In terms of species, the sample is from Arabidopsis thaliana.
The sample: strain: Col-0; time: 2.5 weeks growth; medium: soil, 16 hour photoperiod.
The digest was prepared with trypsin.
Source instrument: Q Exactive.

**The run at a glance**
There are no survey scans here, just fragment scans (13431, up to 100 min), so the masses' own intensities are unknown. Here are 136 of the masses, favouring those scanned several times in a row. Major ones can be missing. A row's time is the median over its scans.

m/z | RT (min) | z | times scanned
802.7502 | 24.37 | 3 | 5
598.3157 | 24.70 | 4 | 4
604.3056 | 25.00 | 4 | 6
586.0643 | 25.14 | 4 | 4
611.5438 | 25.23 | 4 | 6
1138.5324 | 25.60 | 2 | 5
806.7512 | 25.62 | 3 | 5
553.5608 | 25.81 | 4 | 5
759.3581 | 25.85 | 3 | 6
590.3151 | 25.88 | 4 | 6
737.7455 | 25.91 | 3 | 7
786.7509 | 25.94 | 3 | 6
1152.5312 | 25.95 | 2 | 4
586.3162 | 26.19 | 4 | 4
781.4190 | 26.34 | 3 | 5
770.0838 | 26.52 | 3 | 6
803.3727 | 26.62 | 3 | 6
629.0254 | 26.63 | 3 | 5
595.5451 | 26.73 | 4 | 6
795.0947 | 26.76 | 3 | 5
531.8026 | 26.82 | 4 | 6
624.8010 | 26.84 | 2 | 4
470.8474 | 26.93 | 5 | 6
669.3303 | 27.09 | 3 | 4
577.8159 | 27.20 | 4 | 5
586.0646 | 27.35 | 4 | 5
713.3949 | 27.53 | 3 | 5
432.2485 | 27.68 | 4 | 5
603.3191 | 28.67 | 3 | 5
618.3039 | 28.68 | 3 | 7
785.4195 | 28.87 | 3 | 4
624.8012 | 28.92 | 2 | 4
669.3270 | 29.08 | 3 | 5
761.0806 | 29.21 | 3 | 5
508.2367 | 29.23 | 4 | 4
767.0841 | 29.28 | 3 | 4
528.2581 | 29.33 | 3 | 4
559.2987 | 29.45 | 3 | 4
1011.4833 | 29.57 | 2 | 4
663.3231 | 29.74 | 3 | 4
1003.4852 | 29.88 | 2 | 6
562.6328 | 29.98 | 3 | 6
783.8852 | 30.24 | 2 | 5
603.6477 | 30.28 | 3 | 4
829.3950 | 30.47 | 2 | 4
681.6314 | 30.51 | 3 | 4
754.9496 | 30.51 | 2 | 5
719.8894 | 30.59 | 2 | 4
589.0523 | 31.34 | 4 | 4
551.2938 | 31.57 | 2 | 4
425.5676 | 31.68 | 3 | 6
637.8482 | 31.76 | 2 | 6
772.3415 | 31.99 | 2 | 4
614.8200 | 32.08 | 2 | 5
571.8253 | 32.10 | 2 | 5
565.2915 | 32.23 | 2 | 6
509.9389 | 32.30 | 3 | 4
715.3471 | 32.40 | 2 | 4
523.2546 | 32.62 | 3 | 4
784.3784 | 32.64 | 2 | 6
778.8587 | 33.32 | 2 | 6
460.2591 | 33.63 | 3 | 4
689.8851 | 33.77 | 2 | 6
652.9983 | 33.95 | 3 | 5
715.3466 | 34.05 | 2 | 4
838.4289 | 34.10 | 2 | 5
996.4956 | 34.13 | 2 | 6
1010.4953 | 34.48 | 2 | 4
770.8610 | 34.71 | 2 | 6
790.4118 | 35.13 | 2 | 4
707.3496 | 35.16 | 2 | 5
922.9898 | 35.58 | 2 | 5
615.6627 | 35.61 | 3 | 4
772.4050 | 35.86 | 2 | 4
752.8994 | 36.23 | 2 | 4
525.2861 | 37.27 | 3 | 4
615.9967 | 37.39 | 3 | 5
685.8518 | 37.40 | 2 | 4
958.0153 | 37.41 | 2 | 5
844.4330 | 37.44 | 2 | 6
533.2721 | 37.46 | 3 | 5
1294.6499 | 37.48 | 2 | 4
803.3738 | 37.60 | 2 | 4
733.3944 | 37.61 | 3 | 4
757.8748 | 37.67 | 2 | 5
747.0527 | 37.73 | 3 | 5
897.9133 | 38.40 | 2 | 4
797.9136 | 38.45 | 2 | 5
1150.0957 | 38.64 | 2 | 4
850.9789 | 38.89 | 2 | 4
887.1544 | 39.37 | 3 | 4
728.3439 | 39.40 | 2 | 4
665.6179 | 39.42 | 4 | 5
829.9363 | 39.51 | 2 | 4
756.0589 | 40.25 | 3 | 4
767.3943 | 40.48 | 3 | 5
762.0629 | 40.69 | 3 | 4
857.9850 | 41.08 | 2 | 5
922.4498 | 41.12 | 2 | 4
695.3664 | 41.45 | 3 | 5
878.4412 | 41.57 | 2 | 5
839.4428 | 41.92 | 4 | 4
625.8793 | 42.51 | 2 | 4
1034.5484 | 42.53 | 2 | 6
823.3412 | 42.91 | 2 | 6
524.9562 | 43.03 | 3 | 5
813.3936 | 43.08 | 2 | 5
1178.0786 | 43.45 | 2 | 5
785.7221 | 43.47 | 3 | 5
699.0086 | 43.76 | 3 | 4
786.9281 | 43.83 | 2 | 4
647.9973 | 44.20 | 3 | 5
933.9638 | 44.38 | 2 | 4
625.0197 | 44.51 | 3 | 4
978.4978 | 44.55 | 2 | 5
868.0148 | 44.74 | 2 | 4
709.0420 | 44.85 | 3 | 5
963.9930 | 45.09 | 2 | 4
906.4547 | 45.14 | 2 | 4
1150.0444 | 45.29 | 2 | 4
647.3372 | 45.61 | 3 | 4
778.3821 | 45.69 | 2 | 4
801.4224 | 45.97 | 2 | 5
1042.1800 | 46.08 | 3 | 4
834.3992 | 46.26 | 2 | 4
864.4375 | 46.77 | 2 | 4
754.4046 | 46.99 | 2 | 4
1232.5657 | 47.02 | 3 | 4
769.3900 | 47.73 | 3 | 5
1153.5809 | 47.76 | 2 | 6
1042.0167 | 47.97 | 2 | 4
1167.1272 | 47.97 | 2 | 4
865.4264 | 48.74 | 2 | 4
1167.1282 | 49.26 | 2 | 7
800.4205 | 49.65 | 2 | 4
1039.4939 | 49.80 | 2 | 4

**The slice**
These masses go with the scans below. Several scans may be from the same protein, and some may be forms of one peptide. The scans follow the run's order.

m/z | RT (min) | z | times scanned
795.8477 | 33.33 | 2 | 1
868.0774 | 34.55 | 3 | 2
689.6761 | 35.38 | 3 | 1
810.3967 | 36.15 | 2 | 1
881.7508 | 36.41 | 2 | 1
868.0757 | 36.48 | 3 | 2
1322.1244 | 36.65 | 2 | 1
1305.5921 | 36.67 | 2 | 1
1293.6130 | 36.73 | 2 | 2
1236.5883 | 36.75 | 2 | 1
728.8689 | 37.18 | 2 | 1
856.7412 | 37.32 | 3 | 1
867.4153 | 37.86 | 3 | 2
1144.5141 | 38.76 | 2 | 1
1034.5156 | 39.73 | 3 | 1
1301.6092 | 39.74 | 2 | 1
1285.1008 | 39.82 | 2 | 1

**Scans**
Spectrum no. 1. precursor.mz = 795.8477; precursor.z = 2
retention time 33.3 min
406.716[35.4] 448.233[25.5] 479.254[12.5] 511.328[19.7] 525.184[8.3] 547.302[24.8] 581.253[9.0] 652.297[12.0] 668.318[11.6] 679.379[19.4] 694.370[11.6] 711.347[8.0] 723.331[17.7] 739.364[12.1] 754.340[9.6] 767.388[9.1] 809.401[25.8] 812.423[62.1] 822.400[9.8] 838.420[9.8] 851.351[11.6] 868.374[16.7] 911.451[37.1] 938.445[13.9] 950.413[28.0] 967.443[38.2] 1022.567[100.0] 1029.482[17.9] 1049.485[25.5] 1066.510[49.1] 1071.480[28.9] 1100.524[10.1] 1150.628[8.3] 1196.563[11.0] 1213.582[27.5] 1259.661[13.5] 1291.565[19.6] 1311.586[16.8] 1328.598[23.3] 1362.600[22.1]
Likeliest peptide: NNAGYPHNVVFDED, confident
From: Plastocyanin major isoform, chloroplastic (DRT112, P42699)
What each peak is:
ion	m/z
int. PHNV	448.233
y4	525.184
int. PHNVV	547.302
int. PHNVVF	694.370
y6	723.331
b8-NH3	851.351
b8	868.374
b9-NH3	950.413
b9	967.443
b10-NH3	1049.485
b10	1066.510
y9	1071.480
b11-NH3	1196.563
b11	1213.582
y11	1291.565
b12-NH3	1311.586
b12	1328.598
y12	1362.600

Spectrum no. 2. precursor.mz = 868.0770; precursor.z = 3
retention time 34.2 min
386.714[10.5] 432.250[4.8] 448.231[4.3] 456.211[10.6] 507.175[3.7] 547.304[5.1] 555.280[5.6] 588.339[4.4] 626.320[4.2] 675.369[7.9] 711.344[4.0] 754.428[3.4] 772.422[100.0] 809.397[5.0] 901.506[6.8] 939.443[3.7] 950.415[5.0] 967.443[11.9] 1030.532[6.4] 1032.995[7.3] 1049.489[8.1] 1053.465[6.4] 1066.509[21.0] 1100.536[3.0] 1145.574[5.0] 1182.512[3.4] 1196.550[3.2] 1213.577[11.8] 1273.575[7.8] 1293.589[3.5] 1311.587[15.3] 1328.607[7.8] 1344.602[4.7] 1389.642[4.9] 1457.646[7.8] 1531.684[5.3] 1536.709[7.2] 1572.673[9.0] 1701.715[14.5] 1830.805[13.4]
Likeliest peptide: unassigned

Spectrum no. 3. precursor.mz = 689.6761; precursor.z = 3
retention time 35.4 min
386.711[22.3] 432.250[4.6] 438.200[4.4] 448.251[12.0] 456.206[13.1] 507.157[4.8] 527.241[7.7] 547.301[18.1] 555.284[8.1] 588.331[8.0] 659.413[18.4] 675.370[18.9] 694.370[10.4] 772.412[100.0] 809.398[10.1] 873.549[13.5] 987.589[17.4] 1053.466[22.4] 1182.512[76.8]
Likeliest peptide: PHNVVFDEDEIPSGVDVAK, confident
From: Plastocyanin major isoform, chloroplastic (DRT112, P42699)
What each peak is:
ion	m/z
y8++	386.711
y4	432.250
b9++	527.241
b5	547.301
y6	588.331
y7	675.370
b6	694.370
b7	809.398
b9	1053.466
b10	1182.512

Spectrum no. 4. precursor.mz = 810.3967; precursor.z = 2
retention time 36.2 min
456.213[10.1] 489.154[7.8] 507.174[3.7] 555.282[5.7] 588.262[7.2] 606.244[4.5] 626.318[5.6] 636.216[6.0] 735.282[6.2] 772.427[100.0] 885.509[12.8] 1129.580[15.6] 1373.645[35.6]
Likeliest peptide: VFDEDEIPSGVDVAK, probable
From: Plastocyanin major isoform, chloroplastic (DRT112, P42699)
What each peak is:
ion	m/z
int. PSGVD	456.213
int. FDED	507.174
int. PSGVDV	555.282
b5	606.244
b6	735.282
y8	772.427
y9	885.509
y11	1129.580
y13	1373.645

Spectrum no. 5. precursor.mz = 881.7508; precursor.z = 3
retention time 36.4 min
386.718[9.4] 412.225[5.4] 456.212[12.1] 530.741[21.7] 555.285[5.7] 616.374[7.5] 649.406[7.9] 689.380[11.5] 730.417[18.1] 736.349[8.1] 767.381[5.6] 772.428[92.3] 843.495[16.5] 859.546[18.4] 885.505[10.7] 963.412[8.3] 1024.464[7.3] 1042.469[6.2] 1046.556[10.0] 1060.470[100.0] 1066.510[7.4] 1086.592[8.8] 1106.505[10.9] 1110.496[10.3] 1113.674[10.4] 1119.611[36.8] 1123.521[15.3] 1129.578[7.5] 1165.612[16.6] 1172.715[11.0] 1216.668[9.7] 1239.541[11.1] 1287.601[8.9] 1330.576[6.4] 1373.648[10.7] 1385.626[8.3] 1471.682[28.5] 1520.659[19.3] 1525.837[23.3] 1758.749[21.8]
Likeliest peptide: NNAGYPH(+57.02)NVVFDEDEIPSGVDVAK, unlikely; alternatively (+57.02)-NNAGYPHNVVFDEDEIPSGVDVAK, unlikely
From: Plastocyanin major isoform, chloroplastic (DRT112, P42699), if the peptide is right
What each peak is under the best match:
ion	m/z
y8++	386.718
int. PSGVD	456.212
y8	772.428
y9	885.505
b9	1024.464
b20++	1106.505
b10	1123.521
y11	1129.578
y13	1373.648
b12	1385.626
b15	1758.749

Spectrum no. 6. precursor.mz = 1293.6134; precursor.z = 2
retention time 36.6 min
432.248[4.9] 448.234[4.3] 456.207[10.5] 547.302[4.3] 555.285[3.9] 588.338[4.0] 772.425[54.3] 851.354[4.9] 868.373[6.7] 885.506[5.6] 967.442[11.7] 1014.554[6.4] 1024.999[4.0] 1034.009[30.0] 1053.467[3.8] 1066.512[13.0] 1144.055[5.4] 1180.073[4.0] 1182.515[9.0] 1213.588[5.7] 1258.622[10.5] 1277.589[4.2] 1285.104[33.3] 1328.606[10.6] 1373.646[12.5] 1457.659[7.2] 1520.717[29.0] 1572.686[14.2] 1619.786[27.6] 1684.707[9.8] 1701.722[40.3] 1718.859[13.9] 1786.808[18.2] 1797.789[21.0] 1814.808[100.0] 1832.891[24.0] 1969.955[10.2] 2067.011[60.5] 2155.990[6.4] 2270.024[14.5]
Against scan 3, the neutral mass is about 519.21 Da heavier. Shared peaks include scan 3's y4 and y6. Moved by the same mass: that scan's b5 to 1066.512 (b10 here), b6 to 1213.588 (b11 here), b7 to 1328.606 (b12 here), b9 to 1572.686 (b14 here), b10 to 1701.722 (b15 here).
Likeliest peptide: NNAGYPHNVVFDEDEIPSGVDVAK, confident
From: Plastocyanin major isoform, chloroplastic (DRT112, P42699)
What each peak is:
ion	m/z
y4	432.248
int. PHNV	448.234
int. PHNVV	547.302
y6	588.338
y8	772.425
b8	868.373
y9	885.506
b9	967.442
y10	1014.554
y19-H2O++	1024.999
y19++	1034.009
b10	1066.512
y21++	1144.055
b11	1213.588
y12	1258.622
precursor-NH3++	1285.104
b12	1328.606
y13	1373.646
b13	1457.659
y14	1520.717
b14	1572.686
y15	1619.786
b15-NH3	1684.707
b15	1701.722
y16	1718.859
a16	1786.808
b16-NH3	1797.789
b16	1814.808
y17	1832.891
y18	1969.955
y19	2067.011
b21	2270.024

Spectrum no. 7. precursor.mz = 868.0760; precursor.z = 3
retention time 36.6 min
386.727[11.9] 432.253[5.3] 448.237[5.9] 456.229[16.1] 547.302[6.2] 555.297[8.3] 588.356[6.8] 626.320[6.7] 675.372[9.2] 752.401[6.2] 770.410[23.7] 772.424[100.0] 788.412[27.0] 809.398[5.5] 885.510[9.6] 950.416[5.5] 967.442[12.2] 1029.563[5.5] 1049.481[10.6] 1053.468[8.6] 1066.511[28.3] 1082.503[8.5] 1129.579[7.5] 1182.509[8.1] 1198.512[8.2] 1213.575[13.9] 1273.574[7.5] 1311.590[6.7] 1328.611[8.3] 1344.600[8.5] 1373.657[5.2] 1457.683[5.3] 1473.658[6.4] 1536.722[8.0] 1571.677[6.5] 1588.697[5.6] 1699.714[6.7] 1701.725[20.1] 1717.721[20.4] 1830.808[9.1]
Likeliest peptide: unknown

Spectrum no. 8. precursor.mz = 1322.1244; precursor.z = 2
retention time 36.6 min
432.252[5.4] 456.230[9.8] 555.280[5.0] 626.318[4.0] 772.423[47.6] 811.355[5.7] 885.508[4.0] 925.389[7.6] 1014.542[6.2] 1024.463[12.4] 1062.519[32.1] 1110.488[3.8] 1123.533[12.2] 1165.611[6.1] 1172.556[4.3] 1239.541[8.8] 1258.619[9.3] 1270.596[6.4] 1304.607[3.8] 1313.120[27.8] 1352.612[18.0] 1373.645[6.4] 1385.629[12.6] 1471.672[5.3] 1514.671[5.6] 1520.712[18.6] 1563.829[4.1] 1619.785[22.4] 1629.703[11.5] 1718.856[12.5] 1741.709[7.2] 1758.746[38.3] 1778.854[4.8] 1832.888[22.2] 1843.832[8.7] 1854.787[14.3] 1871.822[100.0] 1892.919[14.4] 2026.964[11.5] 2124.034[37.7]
Compared with scan 6, this peptide measures about 57.02 Da heavier. Shared peaks include that scan's y9, y10, y12, y13, y14, y15, y16 and y17. Shifted by that mass: that scan's b8 to 925.389, b9 to 1024.463, b10 to 1123.533, b11 to 1270.596, b12 to 1385.629.
Likeliest peptide: NNAGYPH(+57.02)NVVFDEDEIPSGVDVAK, probable
From: Plastocyanin major isoform, chloroplastic (DRT112, P42699)
What each peak is:
ion	m/z
y4	432.252
int. PSGVDV	555.280
y8	772.423
b7	811.355
y9	885.508
b8	925.389
y10	1014.542
b9	1024.463
y19++	1062.519
b10	1123.533
y21++	1172.556
y12	1258.619
b11	1270.596
precursor-H2O++	1313.120
y13	1373.645
b12	1385.629
b13	1514.671
y14	1520.712
y15	1619.785
b14	1629.703
y16	1718.856
b15-NH3	1741.709
b15	1758.746
y17	1832.888
a16	1843.832
b16-NH3	1854.787
b16	1871.822
y18	2026.964
y19	2124.034

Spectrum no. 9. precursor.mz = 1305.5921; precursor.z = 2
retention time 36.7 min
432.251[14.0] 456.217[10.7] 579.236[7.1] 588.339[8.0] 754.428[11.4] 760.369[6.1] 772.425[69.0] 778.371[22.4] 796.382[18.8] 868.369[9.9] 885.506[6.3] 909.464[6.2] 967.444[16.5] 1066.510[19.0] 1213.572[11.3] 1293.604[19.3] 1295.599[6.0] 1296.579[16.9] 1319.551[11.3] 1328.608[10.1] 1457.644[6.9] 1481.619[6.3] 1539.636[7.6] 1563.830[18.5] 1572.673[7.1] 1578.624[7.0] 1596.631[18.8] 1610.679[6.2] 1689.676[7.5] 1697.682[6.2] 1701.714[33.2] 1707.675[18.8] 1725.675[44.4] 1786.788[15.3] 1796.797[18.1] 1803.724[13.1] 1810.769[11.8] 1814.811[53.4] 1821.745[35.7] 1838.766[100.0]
Likeliest peptide: NNAGYPHNVVFDEDEIPSGVDVAK and an aluminium ion in place of three protons (+23.958 Da), position not fixed by the fragments, possible
From: Plastocyanin major isoform, chloroplastic (DRT112, P42699), if the peptide is right
What each peak is:
ion	m/z
y4	432.251
y6	588.339
y8	772.425
b8	868.369
y9	885.506
b9	967.444
b10	1066.510
b11	1213.572
precursor-H2O++	1296.579
b12	1328.608
b13	1457.644
b14	1572.673
a15	1697.682
b15-H2O	1707.675
b15	1725.675
a16	1810.769
b16-NH3	1821.745
b16	1838.766

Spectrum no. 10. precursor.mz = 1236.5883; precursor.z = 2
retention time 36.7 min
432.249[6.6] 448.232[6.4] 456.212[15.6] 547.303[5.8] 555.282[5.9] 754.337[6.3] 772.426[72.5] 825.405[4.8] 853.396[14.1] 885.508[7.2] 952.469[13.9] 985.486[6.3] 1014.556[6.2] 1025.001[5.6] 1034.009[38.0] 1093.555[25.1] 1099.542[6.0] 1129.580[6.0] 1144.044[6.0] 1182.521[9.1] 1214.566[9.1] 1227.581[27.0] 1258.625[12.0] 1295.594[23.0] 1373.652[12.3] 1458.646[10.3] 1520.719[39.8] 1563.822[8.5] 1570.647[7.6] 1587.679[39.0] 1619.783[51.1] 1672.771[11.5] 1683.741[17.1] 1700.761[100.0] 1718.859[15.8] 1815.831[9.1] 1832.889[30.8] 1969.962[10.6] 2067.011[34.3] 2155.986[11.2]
Compared with scan 6, this peptide measures about 114.05 Da lighter. Shared peaks include that scan's y14, y15, y16, y17, y18, y19, y19++ and y21++. Shifted by that mass: scan 6's b8 to 754.337 (b7 here), b9 to 853.396 (b8 here), b10 to 952.469 (b9 here), b11 to 1099.542 (b10 here), b12 to 1214.566 (b11 here).
Likeliest peptide: NAGYPHNVVFDEDEIPSGVDVAK, confident
From: Plastocyanin major isoform, chloroplastic (DRT112, P42699)
What each peak is:
ion	m/z
y4	432.249
int. PHNV	448.232
int. PSGVD	456.212
int. PHNVV	547.303
int. PSGVDV	555.282
b7	754.337
y8	772.426
a8	825.405
b8	853.396
y9	885.508
b9	952.469
y18++	985.486
y10	1014.556
y19-H2O++	1025.001
y19++	1034.009
b10	1099.542
y11	1129.580
y21++	1144.044
b11	1214.566
precursor-H2O++	1227.581
y12	1258.625
y13	1373.652
b13	1458.646
y14	1520.719
b14-NH3	1570.647
b14	1587.679
y15	1619.783
a15	1672.771
b15-NH3	1683.741
b15	1700.761
y16	1718.859
y17	1832.889
y18	1969.962
y19	2067.011
b20	2155.986

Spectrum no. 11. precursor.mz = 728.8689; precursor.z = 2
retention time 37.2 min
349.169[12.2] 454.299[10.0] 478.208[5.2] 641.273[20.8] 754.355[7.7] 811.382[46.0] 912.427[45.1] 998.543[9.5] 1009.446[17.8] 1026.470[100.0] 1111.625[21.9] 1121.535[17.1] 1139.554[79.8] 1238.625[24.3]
Likeliest peptide: FAVLNTGIYE(+14.02)C(+57.02)R, likely; alternatively FAVLNTGIYEC(+57.02)R(+14.02), unlikely
From: hypothetical protein (AXX17_At1g48980, A0A178W6Q7)
What each peak is under the best match:
ion	m/z
y3	478.208
y4	641.273
y5	754.355
y6	811.382
y7	912.427
y8-NH3	1009.446
y8	1026.470
y9-H2O	1121.535
y9	1139.554
y10	1238.625

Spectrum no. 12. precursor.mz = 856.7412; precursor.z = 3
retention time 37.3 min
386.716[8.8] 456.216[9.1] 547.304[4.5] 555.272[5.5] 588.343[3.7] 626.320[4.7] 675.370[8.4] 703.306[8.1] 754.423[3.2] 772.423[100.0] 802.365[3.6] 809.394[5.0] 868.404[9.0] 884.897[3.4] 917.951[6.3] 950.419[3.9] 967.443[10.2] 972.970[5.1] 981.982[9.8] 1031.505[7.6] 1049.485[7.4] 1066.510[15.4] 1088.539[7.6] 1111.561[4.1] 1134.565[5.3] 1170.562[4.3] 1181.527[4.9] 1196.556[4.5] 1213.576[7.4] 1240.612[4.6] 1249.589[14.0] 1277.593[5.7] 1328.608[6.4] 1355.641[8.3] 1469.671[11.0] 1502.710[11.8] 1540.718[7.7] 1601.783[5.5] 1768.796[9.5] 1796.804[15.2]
Likeliest peptide: NNAGYPHNVVFDED(-18.01)EIPSGVDVAK, unlikely
From: Plastocyanin major isoform, chloroplastic (DRT112, P42699), if the peptide is right
What each peak is:
ion	m/z
y8++	386.716
int. PHNVV	547.304
y6	588.343
y7	675.370
y8	772.423
b9-NH3	950.419
b9	967.443
b10-NH3	1049.485
b10	1066.510
y11	1111.561
y22++	1170.562
b11-NH3	1196.556
b11	1213.576
y12	1240.612
b12	1328.608
y13	1355.641
y14	1502.710
y15	1601.783
a16	1768.796
b16	1796.804

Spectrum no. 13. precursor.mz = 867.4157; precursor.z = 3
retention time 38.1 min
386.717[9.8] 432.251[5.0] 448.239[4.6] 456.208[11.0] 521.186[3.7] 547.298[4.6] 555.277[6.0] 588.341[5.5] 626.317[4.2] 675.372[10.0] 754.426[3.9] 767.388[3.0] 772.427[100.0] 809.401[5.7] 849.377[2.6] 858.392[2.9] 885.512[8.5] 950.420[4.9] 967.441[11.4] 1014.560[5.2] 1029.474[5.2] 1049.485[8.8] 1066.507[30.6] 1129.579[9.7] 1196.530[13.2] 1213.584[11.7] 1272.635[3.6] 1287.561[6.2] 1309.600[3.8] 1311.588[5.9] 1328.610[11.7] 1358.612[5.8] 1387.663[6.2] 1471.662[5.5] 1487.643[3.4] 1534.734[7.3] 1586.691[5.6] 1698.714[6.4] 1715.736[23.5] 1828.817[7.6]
Likeliest peptide: NNAGYPHNVVFDE(+14.02)DEIPSGVDVAK, possible
From: Plastocyanin major isoform, chloroplastic (DRT112, P42699), if the peptide is right
What each peak is:
ion	m/z
y8++	386.717
y4	432.251
int. PSGVD	456.208
int. PHNVV	547.298
int. PSGVDV	555.277
y6	588.341
y7	675.372
y8-H2O	754.426
y8	772.427
b15-H2O++	849.377
y9	885.512
b9-NH3	950.420
b9	967.441
y10	1014.560
b10-NH3	1049.485
b10	1066.507
y11	1129.579
b11	1213.584
y12	1272.635
b12-NH3	1311.588
b12	1328.610
y13	1387.663
b13	1471.662
y14	1534.734
b14	1586.691
b15-NH3	1698.714
b15	1715.736
b16	1828.817

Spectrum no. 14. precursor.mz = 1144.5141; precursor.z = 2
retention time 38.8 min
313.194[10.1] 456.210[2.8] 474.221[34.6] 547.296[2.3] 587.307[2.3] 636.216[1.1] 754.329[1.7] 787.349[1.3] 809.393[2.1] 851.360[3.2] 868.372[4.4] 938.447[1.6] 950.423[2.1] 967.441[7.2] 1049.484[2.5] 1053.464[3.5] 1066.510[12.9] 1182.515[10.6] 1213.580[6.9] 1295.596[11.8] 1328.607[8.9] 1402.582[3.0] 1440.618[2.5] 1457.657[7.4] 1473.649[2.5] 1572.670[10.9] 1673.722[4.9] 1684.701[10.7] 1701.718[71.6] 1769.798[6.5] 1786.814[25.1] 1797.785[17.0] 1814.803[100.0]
Compared with scan 6, this peptide measures about 298.20 Da lighter. The peaks in common include scan 6's b9, b10, b11, b12, b13, b14, b15 and b16. Shifted by that mass: scan 6's y8 to 474.221 (y5 here), y9 to 587.307 (y6 here).
Likeliest peptide: NNAGYPHNVVFDEDEIPSGVD, confident
From: Plastocyanin major isoform, chloroplastic (DRT112, P42699)
What each peak is:
ion	m/z
y5-H2O	456.210
y5	474.221
y6	587.307
b7	754.329
b15++	851.360
b8	868.372
b9-NH3	950.423
b9	967.441
b10-NH3	1049.484
b10	1066.510
b11	1213.580
b12	1328.607
b13-NH3	1440.618
b13	1457.657
b14	1572.670
a15	1673.722
b15-NH3	1684.701
b15	1701.718
a16	1786.814
b16-NH3	1797.785
b16	1814.803

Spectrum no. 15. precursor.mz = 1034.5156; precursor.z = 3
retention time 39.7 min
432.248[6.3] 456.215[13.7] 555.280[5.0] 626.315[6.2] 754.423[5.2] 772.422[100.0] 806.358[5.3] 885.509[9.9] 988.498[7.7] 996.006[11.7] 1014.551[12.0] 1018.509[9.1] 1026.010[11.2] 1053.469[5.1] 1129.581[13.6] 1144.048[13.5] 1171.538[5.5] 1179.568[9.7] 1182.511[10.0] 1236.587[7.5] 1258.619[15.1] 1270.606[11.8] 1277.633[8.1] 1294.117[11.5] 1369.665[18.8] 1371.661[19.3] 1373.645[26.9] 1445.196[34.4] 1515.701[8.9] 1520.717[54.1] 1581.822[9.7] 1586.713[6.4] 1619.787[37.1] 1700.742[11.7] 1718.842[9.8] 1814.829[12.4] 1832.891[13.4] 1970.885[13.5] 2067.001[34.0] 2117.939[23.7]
Compared with scan 8, the neutral mass is about 458.29 Da heavier. Recurring here: that scan's y9, y10, y12, y13, y14, y15, y16 and y17. Moved by the same mass: scan 8's b10 to 1581.822 (b14 here).
Likeliest peptide: IVFK(+27.99)NNAGYPHNVVFDEDEIPSGVDVAK, probable
From: Plastocyanin major isoform, chloroplastic (DRT112, P42699)
What each peak is:
ion	m/z
y4	432.248
int. PSGVDV	555.280
b11-H2O++	626.315
y8-H2O	754.423
y8	772.422
y9	885.509
y10	1014.551
b9-NH3	1018.509
y11	1129.581
y21++	1144.048
y22++	1179.568
y23++	1236.587
y12	1258.619
y25++	1371.661
y13	1373.645
y26++	1445.196
y14	1520.717
b14	1581.822
y15	1619.787
y16	1718.842
y17	1832.891
y19	2067.001

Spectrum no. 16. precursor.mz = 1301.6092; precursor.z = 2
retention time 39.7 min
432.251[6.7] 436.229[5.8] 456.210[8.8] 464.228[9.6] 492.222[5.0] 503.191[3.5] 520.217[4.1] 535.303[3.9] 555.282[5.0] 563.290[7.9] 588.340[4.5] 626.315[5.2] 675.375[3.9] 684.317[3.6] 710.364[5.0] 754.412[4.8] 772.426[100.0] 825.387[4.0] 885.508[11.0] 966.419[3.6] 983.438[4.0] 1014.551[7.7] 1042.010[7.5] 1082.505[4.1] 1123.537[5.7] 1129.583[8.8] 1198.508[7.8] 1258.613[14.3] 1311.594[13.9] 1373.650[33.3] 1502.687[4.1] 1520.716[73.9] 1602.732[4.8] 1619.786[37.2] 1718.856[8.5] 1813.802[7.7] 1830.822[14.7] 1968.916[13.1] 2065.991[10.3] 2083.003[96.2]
Likeliest peptide: NNAGYPH(+15.99)NVVFDEDEIPSGVDVAK, possible; alternatively NNAGYP(+15.99)HNVVFDEDEIPSGVDVAK, unlikely
From: Plastocyanin major isoform, chloroplastic (DRT112, P42699), if the peptide is right
What each peak is under the best match:
ion	m/z
y4	432.251
int. PSGVD	456.210
int. PH(+15.99)NV	464.228
a5	492.222
b5-NH3	503.191
b5	520.217
int. PSGVDV	555.282
y6	588.340
y7	675.375
int. PH(+15.99)NVVF	710.364
y8-H2O	754.412
y8	772.426
y9	885.508
b9-NH3	966.419
b9	983.438
y10	1014.551
y19++	1042.010
b10	1082.505
y20++	1123.537
y11	1129.583
y12	1258.613
y13	1373.650
y14	1520.716
y15	1619.786
y16	1718.856
b16	1830.822
y18-NH3	1968.916
y19-NH3	2065.991
y19	2083.003

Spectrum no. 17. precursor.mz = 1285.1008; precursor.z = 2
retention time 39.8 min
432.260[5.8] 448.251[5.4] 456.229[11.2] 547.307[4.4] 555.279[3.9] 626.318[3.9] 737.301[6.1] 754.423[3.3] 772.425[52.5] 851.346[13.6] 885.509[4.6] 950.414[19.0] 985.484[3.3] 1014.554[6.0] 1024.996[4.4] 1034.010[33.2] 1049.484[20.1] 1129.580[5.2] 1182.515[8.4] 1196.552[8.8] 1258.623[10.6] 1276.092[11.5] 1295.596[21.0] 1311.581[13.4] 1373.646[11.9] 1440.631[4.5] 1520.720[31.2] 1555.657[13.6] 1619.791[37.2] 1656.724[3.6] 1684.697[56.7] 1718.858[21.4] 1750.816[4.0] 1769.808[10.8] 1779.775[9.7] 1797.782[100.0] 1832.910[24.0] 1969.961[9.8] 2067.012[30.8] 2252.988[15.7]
Likeliest peptide: N(-17.03)NAGYPHNVVFDEDEIPSGVDVAK, unlikely; alternatively NN(-17.03)AGYPHNVVFDEDEIPSGVDVAK, unlikely
From: Plastocyanin major isoform, chloroplastic (DRT112, P42699), if the peptide is right
What each peak is under the best match:
ion	m/z
int. PSGVDV	555.279
b7	737.301
y8	772.425
b8	851.346
y9	885.509
b9	950.414
y18++	985.484
y10	1014.554
y19++	1034.010
b10	1049.484
y11	1129.580
b11	1196.552
y12	1258.623
precursor-H2O++	1276.092
b12	1311.581
y13	1373.646
b13	1440.631
y14	1520.720
b14	1555.657
y15	1619.791
b15	1684.697
y16	1718.858
b16-H2O	1779.775
b16	1797.782
y17	1832.910
y18	1969.961
y19	2067.012
b21	2252.988

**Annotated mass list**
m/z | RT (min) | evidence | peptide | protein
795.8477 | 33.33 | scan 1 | NNAGYPHNVVFDED | DRT112
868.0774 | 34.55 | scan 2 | unknown | -
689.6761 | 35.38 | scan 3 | PHNVVFDEDEIPSGVDVAK | DRT112
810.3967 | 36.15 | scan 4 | VFDEDEIPSGVDVAK | DRT112
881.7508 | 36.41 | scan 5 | NNAGYPH(+57.02)NVVFDEDEIPSGVDVAK (only a guess) | DRT112, if the peptide is right
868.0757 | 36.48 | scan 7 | unknown | -
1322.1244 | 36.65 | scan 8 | NNAGYPH(+57.02)NVVFDEDEIPSGVDVAK | DRT112
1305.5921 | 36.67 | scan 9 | NNAGYPHNVVFDEDEIPSGVDVAK with an aluminium ion in place of three protons (+23.958 Da) (unlocalised) (only a guess) | DRT112, if the peptide is right
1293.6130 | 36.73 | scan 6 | NNAGYPHNVVFDEDEIPSGVDVAK | DRT112
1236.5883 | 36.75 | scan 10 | NAGYPHNVVFDEDEIPSGVDVAK | DRT112
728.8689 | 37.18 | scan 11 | FAVLNTGIYE(+14.02)C(+57.02)R (site uncertain) | hypothetical protein (A0A178W6Q7)
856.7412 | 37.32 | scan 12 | NNAGYPHNVVFDED(-18.01)EIPSGVDVAK (only a guess) | DRT112, if the peptide is right
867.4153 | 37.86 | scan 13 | NNAGYPHNVVFDE(+14.02)DEIPSGVDVAK (only a guess) | DRT112, if the peptide is right
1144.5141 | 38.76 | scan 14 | NNAGYPHNVVFDEDEIPSGVD | DRT112
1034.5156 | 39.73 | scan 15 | IVFK(+27.99)NNAGYPHNVVFDEDEIPSGVDVAK | DRT112
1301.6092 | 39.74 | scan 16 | NNAGYPH(+15.99)NVVFDEDEIPSGVDVAK (only a guess) | DRT112, if the peptide is right
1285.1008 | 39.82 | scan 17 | N(-17.03)NAGYPHNVVFDEDEIPSGVDVAK (only a guess) | DRT112, if the peptide is right

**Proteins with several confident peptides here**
- Scans 1, 3, 4, 6, 8, 10, 14 and 15: 7 peptides of Plastocyanin major isoform, chloroplastic (DRT112, P42699). These scans cover residues 95-122 of its 167 residues. Scans 5, 9, 12, 13, 16 and 17 may belong here too.